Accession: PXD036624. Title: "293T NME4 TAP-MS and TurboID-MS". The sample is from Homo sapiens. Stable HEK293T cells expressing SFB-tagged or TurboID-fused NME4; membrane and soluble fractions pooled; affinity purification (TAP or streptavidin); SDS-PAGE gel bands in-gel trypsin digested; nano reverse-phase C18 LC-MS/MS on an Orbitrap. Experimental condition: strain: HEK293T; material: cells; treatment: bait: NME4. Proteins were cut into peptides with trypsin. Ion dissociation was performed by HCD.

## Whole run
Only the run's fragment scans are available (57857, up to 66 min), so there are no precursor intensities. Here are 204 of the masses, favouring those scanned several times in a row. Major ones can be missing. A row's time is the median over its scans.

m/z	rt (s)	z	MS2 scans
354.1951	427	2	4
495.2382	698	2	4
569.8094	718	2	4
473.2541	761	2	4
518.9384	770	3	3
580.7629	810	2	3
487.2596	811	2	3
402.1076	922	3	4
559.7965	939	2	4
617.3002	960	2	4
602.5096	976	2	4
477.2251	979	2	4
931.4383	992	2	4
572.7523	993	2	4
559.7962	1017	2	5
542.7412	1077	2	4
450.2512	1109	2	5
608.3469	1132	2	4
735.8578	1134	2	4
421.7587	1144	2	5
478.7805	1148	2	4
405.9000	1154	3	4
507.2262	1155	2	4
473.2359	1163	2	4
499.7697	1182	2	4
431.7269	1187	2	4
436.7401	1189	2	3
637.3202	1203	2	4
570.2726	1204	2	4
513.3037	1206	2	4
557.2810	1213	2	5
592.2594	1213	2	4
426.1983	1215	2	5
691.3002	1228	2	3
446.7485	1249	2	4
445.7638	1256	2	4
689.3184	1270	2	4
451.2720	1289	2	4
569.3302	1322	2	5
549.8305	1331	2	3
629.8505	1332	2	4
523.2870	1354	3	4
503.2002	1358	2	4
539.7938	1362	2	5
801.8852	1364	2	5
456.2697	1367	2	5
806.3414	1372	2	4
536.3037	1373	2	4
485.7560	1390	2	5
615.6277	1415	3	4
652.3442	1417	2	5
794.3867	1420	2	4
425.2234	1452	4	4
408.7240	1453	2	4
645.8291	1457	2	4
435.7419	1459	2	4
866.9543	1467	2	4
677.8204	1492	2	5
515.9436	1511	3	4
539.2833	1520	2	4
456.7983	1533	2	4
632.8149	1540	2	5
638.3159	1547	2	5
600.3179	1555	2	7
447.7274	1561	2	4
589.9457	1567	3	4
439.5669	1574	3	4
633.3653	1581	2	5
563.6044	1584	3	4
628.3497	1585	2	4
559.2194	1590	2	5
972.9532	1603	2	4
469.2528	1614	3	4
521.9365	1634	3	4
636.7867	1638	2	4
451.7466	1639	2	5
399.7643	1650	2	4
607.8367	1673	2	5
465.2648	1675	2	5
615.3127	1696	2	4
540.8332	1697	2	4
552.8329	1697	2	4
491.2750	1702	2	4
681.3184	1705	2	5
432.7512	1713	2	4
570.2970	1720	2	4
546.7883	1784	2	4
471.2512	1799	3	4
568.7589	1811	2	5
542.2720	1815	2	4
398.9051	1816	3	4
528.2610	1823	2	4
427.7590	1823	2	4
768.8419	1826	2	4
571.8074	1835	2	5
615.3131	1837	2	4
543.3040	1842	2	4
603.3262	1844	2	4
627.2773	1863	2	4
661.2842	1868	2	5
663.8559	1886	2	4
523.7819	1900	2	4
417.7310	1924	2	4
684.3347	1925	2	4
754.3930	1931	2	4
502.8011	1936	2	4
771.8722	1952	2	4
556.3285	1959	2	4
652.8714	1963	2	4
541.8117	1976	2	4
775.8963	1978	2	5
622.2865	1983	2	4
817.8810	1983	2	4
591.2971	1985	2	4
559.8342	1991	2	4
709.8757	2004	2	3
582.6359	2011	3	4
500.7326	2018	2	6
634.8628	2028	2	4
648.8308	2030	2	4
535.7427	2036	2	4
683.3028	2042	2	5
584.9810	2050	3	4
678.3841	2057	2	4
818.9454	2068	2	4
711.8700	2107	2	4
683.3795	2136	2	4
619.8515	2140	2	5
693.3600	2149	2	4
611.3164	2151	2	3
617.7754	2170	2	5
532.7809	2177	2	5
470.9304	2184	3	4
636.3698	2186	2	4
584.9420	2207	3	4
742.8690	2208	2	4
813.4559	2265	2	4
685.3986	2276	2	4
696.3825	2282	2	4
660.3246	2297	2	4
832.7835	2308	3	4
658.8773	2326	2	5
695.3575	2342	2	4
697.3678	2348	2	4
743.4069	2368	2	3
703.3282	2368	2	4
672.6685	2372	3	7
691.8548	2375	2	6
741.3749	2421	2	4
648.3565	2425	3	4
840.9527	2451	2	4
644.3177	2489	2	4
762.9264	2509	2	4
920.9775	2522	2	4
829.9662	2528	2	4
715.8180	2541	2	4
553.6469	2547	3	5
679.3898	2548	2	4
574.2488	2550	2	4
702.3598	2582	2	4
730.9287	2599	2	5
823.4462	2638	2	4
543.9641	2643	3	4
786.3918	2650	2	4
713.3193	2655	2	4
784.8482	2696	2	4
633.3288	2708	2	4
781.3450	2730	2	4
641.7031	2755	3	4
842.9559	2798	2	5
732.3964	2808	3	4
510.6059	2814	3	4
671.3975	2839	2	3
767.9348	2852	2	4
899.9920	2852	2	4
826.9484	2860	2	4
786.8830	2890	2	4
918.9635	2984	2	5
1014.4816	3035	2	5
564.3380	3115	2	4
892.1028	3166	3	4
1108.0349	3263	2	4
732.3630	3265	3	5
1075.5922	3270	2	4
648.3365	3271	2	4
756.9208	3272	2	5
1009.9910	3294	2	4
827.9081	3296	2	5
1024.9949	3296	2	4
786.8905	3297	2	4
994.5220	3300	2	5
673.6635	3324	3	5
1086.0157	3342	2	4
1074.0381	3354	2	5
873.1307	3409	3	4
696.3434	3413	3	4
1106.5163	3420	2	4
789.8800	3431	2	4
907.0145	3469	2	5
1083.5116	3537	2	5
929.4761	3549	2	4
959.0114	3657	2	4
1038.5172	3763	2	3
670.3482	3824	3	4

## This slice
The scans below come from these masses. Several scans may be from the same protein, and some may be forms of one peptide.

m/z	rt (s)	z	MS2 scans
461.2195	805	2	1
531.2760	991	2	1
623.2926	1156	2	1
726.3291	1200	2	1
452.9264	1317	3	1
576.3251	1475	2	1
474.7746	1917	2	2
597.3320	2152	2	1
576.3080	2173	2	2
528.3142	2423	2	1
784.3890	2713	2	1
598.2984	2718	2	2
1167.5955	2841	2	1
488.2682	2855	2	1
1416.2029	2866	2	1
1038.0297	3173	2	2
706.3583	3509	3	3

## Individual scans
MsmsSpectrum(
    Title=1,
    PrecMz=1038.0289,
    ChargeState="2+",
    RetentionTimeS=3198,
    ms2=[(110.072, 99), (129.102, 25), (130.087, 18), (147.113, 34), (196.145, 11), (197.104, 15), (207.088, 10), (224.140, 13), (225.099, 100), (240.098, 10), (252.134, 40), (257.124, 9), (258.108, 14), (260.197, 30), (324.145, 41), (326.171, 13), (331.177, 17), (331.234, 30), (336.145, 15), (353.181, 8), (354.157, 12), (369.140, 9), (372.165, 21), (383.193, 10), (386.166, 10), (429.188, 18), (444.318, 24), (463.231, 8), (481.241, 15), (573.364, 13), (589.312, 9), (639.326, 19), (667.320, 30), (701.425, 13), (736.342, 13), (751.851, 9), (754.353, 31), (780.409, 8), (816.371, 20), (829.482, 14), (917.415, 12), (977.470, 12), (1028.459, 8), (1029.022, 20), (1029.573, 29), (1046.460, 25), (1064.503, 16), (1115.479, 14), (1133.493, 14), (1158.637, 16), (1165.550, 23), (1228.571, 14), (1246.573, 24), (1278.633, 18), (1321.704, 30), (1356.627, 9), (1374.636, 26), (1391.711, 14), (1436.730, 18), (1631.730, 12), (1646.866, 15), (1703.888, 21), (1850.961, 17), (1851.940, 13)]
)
Peak assignments:
225.099  b2
110.072  imm(H)
147.113  y1
754.353  b7
331.234  y3
260.197  y2
1321.704  y11
1374.636  b12
1046.460  b9
129.102  y1-H2O
444.318  y4
1246.573  b11
372.165  b3
1703.888  y15
1029.022  p-H2O 2+
816.371  b14 2+
639.326  b6
1436.730  y12
429.188  b4
130.087  y1-NH3
1850.961  y16
1158.637  y10
197.104  a2
1646.866  y14
1133.493  b10
258.108  internal QE
1228.571  b11-H2O
1115.479  b10-H2O
829.482  y7
326.171  internal PLD
701.425  y6
736.342  b7-H2O
573.364  y5
354.157  b3-H2O
917.415  b8
1631.730  b14
386.166  internal QQE
240.098  internal QE-H2O
383.193  internal GPLD
207.088  b2-H2O
257.124  internal QQ
751.851  b13 2+
1356.627  b12-H2O
1028.459  b9-H2O
Proposed peptide: HSFGPLDYESLQQELALK
Estimated confidence: near certain

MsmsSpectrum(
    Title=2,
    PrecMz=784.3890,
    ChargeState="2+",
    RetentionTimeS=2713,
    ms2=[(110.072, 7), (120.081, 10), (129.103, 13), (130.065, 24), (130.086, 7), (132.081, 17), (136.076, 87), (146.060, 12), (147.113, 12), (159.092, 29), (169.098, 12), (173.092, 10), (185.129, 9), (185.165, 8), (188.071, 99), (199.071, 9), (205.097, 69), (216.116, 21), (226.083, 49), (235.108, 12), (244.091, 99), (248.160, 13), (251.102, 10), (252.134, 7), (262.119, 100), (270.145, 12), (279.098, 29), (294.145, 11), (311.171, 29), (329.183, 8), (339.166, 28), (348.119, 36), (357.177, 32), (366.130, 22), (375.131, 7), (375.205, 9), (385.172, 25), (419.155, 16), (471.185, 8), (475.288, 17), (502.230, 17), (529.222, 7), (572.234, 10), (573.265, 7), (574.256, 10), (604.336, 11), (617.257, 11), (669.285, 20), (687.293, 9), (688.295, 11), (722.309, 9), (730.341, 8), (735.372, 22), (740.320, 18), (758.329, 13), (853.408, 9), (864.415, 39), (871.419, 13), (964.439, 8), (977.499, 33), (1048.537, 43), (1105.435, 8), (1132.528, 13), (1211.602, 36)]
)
Peak assignments: nothing assigned
Proposed peptide: none found

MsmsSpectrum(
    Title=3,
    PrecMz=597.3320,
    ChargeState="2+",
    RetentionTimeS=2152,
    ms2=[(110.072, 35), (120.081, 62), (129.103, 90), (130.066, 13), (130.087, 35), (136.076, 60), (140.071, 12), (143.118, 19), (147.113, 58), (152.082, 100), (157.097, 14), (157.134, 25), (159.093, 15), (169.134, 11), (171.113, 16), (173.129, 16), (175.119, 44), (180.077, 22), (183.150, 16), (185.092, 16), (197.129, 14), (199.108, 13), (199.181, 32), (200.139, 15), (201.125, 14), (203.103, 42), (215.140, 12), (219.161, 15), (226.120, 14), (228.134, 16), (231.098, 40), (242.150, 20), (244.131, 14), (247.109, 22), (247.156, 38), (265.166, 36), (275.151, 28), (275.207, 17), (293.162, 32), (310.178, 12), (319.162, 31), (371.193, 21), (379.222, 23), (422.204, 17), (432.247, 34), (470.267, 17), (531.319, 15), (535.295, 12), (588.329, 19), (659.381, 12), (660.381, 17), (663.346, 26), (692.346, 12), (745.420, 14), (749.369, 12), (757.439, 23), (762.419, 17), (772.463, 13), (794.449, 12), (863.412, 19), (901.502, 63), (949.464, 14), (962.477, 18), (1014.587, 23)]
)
Peak assignments:
152.082  a1
129.103  y1-H2O
901.502  y8
147.113  y1
265.166  a2
110.072  imm(H)
130.087  y1-NH3
432.247  y4
293.162  b2
319.162  y3
275.151  b2-H2O
663.346  b5
1014.587  y9
180.077  b1
371.193  internal EIQ
588.329  p-H2O 2+
762.419  b6
422.204  b3
531.319  y5
244.131  y2-H2O
772.463  y7
659.381  y6
535.295  b4
Proposed peptide: [Acetyl]-HIEIQVLGDK
Estimated confidence: very likely

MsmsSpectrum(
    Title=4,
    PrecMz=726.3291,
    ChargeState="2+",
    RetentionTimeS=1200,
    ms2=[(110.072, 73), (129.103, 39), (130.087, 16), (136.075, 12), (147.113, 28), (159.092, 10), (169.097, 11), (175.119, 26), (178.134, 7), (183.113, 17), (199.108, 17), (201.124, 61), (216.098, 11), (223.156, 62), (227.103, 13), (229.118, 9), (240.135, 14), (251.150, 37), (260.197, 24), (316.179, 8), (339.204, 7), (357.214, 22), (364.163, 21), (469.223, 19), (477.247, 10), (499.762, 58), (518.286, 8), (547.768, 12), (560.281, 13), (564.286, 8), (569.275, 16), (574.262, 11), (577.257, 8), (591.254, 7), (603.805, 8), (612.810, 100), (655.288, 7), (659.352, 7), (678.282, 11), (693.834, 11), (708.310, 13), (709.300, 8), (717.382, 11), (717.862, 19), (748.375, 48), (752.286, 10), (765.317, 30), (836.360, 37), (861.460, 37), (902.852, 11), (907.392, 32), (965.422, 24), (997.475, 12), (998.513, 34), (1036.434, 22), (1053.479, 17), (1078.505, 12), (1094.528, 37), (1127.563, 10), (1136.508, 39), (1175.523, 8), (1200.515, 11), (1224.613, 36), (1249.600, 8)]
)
Peak assignments:
201.124  b2
836.360  y8
907.392  y9
765.317  y7
175.119  y1
1036.434  y10
183.113  b2-H2O
678.282  y6
591.254  y5
Proposed peptide: LSSQEAASSFGD[Dehydrated]DR
Estimated confidence: toss-up
Also possible: LSSQEAASSFGDD[Dehydrated]R (toss-up)
These differ only in where the modification sits.

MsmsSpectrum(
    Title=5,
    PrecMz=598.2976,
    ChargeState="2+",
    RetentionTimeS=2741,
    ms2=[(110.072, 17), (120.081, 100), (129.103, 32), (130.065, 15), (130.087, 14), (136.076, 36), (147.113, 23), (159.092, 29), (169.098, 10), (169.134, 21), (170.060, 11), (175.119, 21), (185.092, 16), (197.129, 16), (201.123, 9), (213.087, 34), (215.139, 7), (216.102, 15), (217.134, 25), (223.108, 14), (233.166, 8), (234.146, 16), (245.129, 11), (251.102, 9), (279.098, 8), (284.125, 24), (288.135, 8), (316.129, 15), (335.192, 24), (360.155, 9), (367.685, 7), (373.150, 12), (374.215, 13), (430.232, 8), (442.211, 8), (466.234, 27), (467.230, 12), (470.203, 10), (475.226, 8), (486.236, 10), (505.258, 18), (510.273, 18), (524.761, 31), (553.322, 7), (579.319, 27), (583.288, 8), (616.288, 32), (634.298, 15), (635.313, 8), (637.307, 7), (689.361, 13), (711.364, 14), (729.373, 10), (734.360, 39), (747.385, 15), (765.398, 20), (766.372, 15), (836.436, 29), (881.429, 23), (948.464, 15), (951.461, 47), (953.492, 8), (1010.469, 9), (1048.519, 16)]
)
Peak assignments:
120.081  imm(F)
951.461  y8
213.087  internal PD
129.103  y1-H2O
524.761  y9 2+
836.436  y7
159.092  imm(W)
466.234  y4
579.319  y5
217.134  a2
335.192  y3
284.125  internal PDA
147.113  y1
765.398  y6
234.146  y2
185.092  internal PD-CO
1048.519  y9
747.385  y6-H2O
130.087  y1-NH3
373.150  internal DAW
467.230  y8-H2O 2+
245.129  b2
470.203  internal PDAW
486.236  internal DAWL
360.155  b3
583.288  internal PDAWL
Proposed peptide: FPDAWLMTSK
Estimated confidence: near certain
Another precursor seems to contribute: WEFPNFNSR, 2+, precursor 598.78. Ions: y1 175.119, b2 316.129, y5 637.307, y6 734.360, y7 881.429, y8 1010.469

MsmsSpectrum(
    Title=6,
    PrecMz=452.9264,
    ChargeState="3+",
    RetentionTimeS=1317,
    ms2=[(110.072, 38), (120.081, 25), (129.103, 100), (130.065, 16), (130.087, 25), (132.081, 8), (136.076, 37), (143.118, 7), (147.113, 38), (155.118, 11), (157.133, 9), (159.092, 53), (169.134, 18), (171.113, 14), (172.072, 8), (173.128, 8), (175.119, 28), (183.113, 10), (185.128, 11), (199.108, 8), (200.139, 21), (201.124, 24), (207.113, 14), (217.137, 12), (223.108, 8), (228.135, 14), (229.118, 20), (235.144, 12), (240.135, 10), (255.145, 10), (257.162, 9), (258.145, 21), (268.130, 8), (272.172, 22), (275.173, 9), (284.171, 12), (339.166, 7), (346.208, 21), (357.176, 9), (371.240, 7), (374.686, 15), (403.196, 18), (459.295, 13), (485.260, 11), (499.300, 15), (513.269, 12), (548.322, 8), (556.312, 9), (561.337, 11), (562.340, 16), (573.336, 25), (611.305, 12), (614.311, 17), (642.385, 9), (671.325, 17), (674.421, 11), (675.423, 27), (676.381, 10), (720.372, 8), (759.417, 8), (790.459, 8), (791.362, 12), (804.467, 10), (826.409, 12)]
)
Peak assignments:
129.103  y1-H2O
159.092  imm(W)
147.113  y1
130.087  y1-NH3
573.336  y5
346.208  y3
258.145  y2-NH3
459.295  y4
275.173  y2
257.162  y2-H2O
556.312  y5-NH3
357.176  internal PTSA
759.417  y6
Proposed peptide: IKPTSAWNLAQK
Estimated confidence: near certain

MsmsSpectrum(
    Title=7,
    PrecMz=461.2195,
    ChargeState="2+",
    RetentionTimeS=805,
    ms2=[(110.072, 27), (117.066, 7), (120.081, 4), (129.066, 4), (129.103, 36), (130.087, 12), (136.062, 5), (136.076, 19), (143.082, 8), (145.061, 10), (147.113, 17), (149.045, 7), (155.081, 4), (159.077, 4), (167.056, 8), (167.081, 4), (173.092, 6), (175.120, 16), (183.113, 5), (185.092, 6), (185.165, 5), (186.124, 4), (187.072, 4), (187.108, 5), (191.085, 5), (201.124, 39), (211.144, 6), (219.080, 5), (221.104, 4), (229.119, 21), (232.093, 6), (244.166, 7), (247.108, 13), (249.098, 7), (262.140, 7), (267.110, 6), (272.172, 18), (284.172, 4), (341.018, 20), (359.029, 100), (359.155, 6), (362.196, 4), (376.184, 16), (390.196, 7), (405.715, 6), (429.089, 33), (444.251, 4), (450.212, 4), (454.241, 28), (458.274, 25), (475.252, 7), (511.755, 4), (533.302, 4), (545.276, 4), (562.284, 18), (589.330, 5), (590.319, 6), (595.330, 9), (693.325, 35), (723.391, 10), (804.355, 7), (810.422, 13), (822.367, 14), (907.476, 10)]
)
Peak assignments:
201.124  a2
129.103  y1-H2O
693.325  y6
229.119  b2
562.284  y5
147.113  y1
376.184  y3
822.367  y7
130.087  y1-NH3
262.140  y2
475.252  y4
804.355  y7-H2O
359.155  y3-NH3
Proposed peptide: VEMSVNDK
Estimated confidence: near certain
Another precursor seems to contribute: SGSMDPSGAHPSVR, 3+, precursor 462.21. Ions: b2 145.061, y1 175.120, b3 232.093, y4 458.274, y5 595.330, y7 723.391, y8 810.422, y9 907.476

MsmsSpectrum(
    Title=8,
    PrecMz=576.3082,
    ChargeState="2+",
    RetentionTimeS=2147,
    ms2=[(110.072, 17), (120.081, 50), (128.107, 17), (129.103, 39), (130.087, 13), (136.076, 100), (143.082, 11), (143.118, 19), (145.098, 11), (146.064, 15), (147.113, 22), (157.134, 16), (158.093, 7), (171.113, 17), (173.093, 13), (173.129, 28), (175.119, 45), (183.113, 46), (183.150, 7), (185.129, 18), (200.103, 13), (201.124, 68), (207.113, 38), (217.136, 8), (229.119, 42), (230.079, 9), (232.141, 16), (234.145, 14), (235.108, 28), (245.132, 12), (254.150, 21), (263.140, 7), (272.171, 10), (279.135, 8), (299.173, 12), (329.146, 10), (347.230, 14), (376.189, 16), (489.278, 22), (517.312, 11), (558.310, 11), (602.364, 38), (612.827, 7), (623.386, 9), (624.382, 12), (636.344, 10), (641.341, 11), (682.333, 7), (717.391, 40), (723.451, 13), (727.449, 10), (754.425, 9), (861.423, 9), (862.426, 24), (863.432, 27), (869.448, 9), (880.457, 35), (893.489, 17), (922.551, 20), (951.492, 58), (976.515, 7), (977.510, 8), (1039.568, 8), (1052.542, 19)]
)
Peak assignments:
136.076  imm(Y)
201.124  b2
951.492  y8
183.113  b2-H2O
175.119  y1
229.119  internal DL
717.391  y6
207.113  internal AY-CO
602.364  y5
880.457  y7
173.129  a2
235.108  internal AY
863.432  y7-NH3
489.278  y4
254.150  b3-H2O
1052.542  y9
173.093  internal TA
145.098  internal TA-CO
158.093  y1-NH3
Proposed peptide: VTAYDLLSNR
Estimated confidence: near certain

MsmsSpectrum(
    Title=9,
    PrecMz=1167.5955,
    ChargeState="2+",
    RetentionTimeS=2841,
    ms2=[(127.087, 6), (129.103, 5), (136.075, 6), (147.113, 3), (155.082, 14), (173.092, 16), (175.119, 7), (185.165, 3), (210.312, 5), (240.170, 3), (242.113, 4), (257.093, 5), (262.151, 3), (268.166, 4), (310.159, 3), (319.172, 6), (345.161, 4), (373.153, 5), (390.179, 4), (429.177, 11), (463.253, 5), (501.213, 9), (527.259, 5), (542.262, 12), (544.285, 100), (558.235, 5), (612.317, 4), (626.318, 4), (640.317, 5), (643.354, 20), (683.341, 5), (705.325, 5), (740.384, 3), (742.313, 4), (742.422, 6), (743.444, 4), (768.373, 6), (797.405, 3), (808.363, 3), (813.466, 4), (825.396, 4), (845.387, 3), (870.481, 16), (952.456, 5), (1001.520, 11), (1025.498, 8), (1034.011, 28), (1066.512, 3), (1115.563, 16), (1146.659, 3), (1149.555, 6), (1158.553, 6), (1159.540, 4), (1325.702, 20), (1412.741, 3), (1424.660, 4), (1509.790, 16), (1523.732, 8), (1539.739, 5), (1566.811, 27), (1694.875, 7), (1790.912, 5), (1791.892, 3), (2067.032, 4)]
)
Peak assignments:
544.285  y5
1034.011  y21 2+
1566.811  y16
1325.702  y13
643.354  y6
870.481  y9
1115.563  y11
1509.790  y15
155.082  b2
1001.520  y10
501.213  internal PSGMQ
1025.498  y21-NH3 2+
175.119  y1
1694.875  y17
127.087  a2
742.422  y7
768.373  b8
319.172  y3
373.153  internal PSGM
558.235  internal PSGMQG
527.259  y5-NH3
1790.912  b19
640.317  b7
612.317  a7
813.466  y8
268.166  b3
825.396  b9
2067.032  y21
242.113  internal PSG
262.151  y2
1412.741  y14
240.170  a3
808.363  b9-NH3
Proposed peptide: GPIPSGMQGPSPINMGAVVPQGSR
Estimated confidence: near certain

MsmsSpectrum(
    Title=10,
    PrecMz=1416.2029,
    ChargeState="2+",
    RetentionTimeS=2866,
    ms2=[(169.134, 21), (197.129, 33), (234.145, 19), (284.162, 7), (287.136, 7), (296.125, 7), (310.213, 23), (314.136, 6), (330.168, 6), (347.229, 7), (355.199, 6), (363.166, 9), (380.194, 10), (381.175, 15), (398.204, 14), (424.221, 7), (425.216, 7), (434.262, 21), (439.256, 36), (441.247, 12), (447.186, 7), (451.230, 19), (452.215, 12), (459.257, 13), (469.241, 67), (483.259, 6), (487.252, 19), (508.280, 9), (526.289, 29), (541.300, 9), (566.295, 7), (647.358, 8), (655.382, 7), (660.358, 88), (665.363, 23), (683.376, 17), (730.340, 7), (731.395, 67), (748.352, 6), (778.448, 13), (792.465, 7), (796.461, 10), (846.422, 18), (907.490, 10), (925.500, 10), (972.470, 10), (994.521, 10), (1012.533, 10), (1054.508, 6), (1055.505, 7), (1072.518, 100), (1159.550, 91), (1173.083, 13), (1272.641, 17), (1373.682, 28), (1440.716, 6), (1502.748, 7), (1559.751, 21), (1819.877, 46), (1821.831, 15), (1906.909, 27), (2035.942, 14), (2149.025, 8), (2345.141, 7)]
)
Peak assignments:
1072.518  y10
1159.550  y11
660.358  y6
469.241  b6-H2O
731.395  y7
1819.877  y17
439.256  internal PVIE
197.129  internal PV
526.289  internal PVIES
1373.682  y13
1906.909  y18
665.363  b8-H2O
310.213  internal PVI
169.134  internal PV-CO
1559.751  b16
434.262  y4
234.145  y2
487.252  b6
846.422  y8
683.376  b8
1272.641  b13
398.204  b5-H2O
2035.942  y19
459.257  a6
1173.083  y22 2+
778.448  b9-H2O
796.461  b9
994.521  b11-H2O
1012.533  b11
907.490  b10-H2O
925.500  b10
2149.025  y20
566.295  b7-H2O
347.229  y3
287.136  internal GTGA
655.382  a8
1055.505  y10-H2O 13C
447.186  internal PYGE
296.125  internal ESP-H2O
2345.141  y22
314.136  internal ESP
1054.508  y10-H2O
1440.716  b15-H2O
330.168  internal IES
Proposed peptide: SLGTGAPVIESPYGETISPEDAPESISK
Estimated confidence: near certain

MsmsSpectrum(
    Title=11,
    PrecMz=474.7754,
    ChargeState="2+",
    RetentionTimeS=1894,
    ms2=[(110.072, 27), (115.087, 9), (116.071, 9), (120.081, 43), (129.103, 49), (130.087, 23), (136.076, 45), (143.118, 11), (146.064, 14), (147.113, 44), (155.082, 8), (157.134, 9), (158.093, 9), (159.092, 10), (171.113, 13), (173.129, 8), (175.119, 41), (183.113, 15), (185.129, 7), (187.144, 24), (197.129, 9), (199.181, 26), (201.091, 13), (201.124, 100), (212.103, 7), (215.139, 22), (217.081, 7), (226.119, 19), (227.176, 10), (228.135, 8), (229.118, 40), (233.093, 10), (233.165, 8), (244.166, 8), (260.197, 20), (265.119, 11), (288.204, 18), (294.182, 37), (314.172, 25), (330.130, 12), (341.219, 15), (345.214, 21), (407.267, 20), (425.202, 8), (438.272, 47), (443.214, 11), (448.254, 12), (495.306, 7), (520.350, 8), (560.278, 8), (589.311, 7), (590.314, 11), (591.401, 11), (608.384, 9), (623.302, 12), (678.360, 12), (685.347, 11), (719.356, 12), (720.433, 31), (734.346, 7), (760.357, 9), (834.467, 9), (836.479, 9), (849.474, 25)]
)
Peak assignments:
201.124  a2
129.103  y1-H2O
147.113  y1
120.081  imm(F)
229.118  b2
294.182  y2
720.433  y6
849.474  y7
314.172  internal EAL
130.087  y1-NH3
407.267  y3
330.130  internal EEA
443.214  internal EEAL
520.350  y4
Proposed peptide: VEEALLFK
Estimated confidence: near certain

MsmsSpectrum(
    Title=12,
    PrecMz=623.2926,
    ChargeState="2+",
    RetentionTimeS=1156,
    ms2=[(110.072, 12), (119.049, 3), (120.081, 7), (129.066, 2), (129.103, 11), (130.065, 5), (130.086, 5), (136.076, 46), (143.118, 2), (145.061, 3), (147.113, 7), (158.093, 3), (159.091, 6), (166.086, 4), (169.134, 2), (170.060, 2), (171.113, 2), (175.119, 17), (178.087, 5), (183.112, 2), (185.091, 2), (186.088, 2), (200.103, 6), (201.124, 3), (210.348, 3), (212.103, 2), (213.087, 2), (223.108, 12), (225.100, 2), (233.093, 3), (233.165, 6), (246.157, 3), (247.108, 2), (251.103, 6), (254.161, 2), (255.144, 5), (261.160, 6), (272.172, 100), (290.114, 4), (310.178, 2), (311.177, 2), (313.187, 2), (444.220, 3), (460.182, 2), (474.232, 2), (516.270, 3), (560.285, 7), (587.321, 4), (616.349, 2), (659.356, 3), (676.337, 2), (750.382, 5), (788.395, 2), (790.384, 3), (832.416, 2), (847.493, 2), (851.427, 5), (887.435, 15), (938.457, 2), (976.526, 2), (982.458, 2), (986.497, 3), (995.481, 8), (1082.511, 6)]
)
Peak assignments:
272.172  y2
136.076  imm(Y)
175.119  y1
223.108  a2
995.481  y9
1082.511  y10
251.103  b2
750.382  y6
851.427  y7
255.144  y2-NH3
587.321  y5
290.114  b3-H2O
201.124  internal LS
158.093  y1-NH3
145.061  internal SG
233.093  b2-H2O
474.232  y4
254.161  y2-H2O
183.112  internal LS-H2O
185.091  internal DP-CO
938.457  y8
213.087  internal DP
Proposed peptide: YSGSTYLSDPR
Estimated confidence: near certain

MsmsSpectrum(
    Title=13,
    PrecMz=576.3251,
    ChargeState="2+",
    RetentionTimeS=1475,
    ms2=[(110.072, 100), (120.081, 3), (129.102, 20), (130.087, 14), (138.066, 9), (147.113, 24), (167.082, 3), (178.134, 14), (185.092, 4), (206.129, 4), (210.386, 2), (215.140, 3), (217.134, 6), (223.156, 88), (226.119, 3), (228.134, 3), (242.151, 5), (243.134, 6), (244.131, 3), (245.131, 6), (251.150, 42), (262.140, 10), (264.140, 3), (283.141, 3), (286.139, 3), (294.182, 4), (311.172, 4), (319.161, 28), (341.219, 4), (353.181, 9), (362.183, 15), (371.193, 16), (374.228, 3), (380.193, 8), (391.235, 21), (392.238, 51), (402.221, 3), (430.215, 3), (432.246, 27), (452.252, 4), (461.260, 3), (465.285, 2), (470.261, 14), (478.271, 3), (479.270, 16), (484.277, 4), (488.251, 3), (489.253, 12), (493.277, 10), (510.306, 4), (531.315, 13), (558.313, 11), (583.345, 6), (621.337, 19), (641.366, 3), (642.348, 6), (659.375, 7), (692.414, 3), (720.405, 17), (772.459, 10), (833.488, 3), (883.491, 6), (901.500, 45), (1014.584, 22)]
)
Compared with scan 3, the neutral mass is about 42.01 Da lighter. The peaks in common include scan 3's y1, y3, y4, y5, y6, y7, y8 and y9. Shifted by that mass: that scan's b2 to 251.150, b3 to 380.193, b4 to 493.277, b5 to 621.337, b6 to 720.405.
Peak assignments:
110.072  imm(H)
223.156  a2
901.500  y8
251.150  b2
319.161  y3
432.246  y4
147.113  y1
1014.584  y9
129.102  y1-H2O
621.337  b5
720.405  b6
371.193  internal EIQ
362.183  b3-H2O
130.087  y1-NH3
470.261  internal EIQV
531.315  y5
262.140  y2
493.277  b4
772.459  y7
353.181  internal EIQ-H2O
380.193  b3
659.375  y6
243.134  internal IE
883.491  y8-H2O
642.348  y6-NH3
242.151  internal IQ
484.277  internal IEIQ
341.219  internal IQV
311.172  b5 2+
228.134  internal QV
692.414  a6
244.131  y2-H2O
286.139  internal LGD
833.488  b7
641.366  y6-H2O
215.140  internal IE-CO
465.285  a4
Proposed peptide: HIEIQVLGDK
Estimated confidence: near certain

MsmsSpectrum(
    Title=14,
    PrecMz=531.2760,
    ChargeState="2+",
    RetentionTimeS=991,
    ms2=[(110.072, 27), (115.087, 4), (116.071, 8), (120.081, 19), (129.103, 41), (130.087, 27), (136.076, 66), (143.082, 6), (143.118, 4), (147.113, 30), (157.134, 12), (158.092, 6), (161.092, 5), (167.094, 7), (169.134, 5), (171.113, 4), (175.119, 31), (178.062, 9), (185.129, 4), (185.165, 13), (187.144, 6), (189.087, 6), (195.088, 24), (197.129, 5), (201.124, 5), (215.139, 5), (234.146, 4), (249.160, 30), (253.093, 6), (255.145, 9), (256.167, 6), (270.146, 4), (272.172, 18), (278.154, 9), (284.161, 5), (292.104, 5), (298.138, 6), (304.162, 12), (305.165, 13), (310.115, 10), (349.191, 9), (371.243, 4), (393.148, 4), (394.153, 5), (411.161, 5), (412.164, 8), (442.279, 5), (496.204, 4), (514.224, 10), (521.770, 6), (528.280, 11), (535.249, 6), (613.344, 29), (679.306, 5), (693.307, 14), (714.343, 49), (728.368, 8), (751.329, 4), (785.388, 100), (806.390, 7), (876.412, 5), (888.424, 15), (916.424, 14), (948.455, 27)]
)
Peak assignments:
785.388  y8
136.076  imm(Y)
175.119  y1
249.160  a2
613.344  y6
948.455  y9
272.172  y2
255.145  y2-NH3
728.368  y7
158.092  y1-NH3
442.279  y4
371.243  y3
270.146  y5-NH3 2+
Proposed peptide: IYGDGNAVPR
Estimated confidence: near certain

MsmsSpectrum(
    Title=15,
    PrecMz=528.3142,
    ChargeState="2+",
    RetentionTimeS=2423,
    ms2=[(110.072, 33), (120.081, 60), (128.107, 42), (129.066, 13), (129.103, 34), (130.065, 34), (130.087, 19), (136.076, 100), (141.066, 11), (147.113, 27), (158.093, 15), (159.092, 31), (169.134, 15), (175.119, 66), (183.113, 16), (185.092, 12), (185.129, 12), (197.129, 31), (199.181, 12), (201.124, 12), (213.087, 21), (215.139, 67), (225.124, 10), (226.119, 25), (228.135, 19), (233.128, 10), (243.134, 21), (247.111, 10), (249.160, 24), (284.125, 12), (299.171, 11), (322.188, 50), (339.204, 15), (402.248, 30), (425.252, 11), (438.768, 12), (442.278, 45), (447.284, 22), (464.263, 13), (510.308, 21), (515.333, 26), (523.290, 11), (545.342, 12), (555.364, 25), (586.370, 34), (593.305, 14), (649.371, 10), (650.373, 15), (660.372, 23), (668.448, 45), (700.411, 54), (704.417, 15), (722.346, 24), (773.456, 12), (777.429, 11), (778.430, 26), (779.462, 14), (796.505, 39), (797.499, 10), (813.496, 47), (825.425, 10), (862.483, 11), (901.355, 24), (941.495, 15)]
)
Peak assignments:
215.139  a2
175.119  y1
700.411  y6
813.496  y7
586.370  y5
402.248  y3
515.333  y4
243.134  b2
158.093  y1-NH3
523.290  b5-H2O
299.171  internal LNA
225.124  b2-H2O
Proposed peptide: EILNAILNR
Estimated confidence: near certain

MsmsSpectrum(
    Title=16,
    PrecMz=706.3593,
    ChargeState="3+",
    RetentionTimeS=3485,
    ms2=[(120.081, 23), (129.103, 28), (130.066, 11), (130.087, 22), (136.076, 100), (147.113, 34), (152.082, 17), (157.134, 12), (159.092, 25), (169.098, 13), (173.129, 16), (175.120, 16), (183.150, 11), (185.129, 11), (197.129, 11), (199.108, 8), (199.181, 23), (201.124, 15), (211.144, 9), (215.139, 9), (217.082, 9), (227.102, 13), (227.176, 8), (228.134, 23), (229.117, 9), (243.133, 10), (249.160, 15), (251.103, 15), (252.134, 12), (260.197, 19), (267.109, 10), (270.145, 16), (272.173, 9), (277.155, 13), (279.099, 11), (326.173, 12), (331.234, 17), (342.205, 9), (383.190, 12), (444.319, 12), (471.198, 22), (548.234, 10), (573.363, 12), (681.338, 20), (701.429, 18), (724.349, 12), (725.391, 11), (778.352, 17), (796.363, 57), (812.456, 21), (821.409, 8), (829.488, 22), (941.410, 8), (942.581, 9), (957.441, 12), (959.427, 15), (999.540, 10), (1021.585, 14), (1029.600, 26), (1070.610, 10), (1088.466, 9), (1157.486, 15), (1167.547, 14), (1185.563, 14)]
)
Relative to scan 1, this peptide measures about 42.01 Da heavier. Shared peaks include that scan's y1, y2, y3, y4, y5, y6 and y7. Moved by the same mass: that scan's b2 to 267.109, b4 to 471.198, b6 to 681.338, b7 to 796.363, b8 to 959.427.
Peak assignments:
136.076  imm(Y)
796.363  b7
147.113  y1
129.103  y1-H2O
1029.600  y9
120.081  imm(F)
471.198  b4
829.488  y7
130.087  y1-NH3
812.456  y7-NH3
681.338  b6
260.197  y2
701.429  y6
331.234  y3
152.082  a1
778.352  b7-H2O
173.129  internal SL-CO
1157.486  b10-H2O
201.124  internal SL
251.103  internal DY-CO
959.427  b8
157.134  internal LA-CO
383.190  internal GPLD
444.319  y4
573.363  y5
326.173  internal PLD
185.129  internal LA
279.099  internal DY
183.150  internal PL-CO
267.109  b2
243.133  internal EL
229.117  internal LD
217.082  internal ES
211.144  internal PL
1088.466  b9
215.139  internal EL-CO
342.205  y6-H2O 2+
941.410  b8-H2O
Proposed peptide: [Acetyl]-HSFGPLDYESLQQELALK
Estimated confidence: likely

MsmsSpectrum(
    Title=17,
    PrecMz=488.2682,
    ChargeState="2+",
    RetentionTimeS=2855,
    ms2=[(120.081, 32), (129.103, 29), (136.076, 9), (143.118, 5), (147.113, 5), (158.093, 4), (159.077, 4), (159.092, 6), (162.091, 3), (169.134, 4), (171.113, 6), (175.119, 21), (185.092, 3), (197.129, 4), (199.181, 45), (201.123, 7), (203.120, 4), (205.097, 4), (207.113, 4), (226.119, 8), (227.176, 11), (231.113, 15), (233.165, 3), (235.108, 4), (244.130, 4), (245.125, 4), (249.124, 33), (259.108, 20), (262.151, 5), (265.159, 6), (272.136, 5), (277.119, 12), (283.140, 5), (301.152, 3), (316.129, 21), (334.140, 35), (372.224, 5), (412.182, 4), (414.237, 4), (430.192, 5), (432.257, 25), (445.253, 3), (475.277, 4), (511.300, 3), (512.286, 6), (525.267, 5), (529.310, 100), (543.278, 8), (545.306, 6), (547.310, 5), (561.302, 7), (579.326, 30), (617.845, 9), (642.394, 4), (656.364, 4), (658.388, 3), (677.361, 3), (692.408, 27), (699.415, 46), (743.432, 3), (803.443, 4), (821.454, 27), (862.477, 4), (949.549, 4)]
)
Peak assignments:
529.310  y5
699.415  y7
334.140  b3
249.124  a2
120.081  imm(F)
432.257  y4
316.129  b3-H2O
175.119  y1
259.108  b2-H2O
277.119  b2
201.123  internal SI
512.286  y5-NH3
171.113  internal GL
265.159  y5 2+
143.118  internal GL-CO
642.394  y6
205.097  internal FG
158.093  y1-NH3
511.300  y5-H2O
185.092  internal PS
Proposed peptide: [Acetyl]-SFGLPSIGR
Estimated confidence: very likely

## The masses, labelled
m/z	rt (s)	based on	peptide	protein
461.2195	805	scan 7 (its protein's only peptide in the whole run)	VEMSVNDK	TRMT1L (rests on one peptide)
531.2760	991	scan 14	IYGDGNAVPR	GNE
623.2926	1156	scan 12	YSGSTYLSDPR	PMS1
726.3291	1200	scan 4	LSSQEAASSFGD[Dehydrated]DR (site uncertain)	PCCA
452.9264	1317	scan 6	IKPTSAWNLAQK	PMS1
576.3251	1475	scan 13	HIEIQVLGDK	PCCA
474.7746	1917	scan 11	VEEALLFK	PMS1
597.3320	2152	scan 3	[Acetyl]-HIEIQVLGDK	PCCA
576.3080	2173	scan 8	VTAYDLLSNR	PMS1
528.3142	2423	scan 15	EILNAILNR	PMS1
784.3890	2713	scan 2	unassigned	-
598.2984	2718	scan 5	FPDAWLMTSK	PMS1
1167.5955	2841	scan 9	GPIPSGMQGPSPINMGAVVPQGSR	CSTF2
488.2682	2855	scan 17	[Acetyl]-SFGLPSIGR	PCCA
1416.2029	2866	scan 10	SLGTGAPVIESPYGETISPEDAPESISK	CSTF2
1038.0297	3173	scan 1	HSFGPLDYESLQQELALK	GLS
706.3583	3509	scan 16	[Acetyl]-HSFGPLDYESLQQELALK (uncertain)	GLS, if the peptide is right

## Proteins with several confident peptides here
- Scans 3, 4, 13 and 17: 3 peptides of Propionyl-CoA carboxylase alpha chain, mitochondrial (PCCA, P05165). These scans cover residues 244-257, 269-278 and 408-416 of its 728 residues.
- Scans 5, 6, 8, 11, 12 and 15: 6 peptides of PMS1 protein homolog 1 (PMS1, P54277). These scans cover residues 560-569, 654-665, 732-741, 752-759, 802-812 and 852-860 of its 932 residues.
- Scans 9 and 10: 2 peptides of Cleavage stimulation factor subunit 2 (CSTF2, P33240). These scans cover residues 103-130 and 476-499 of its 577 residues.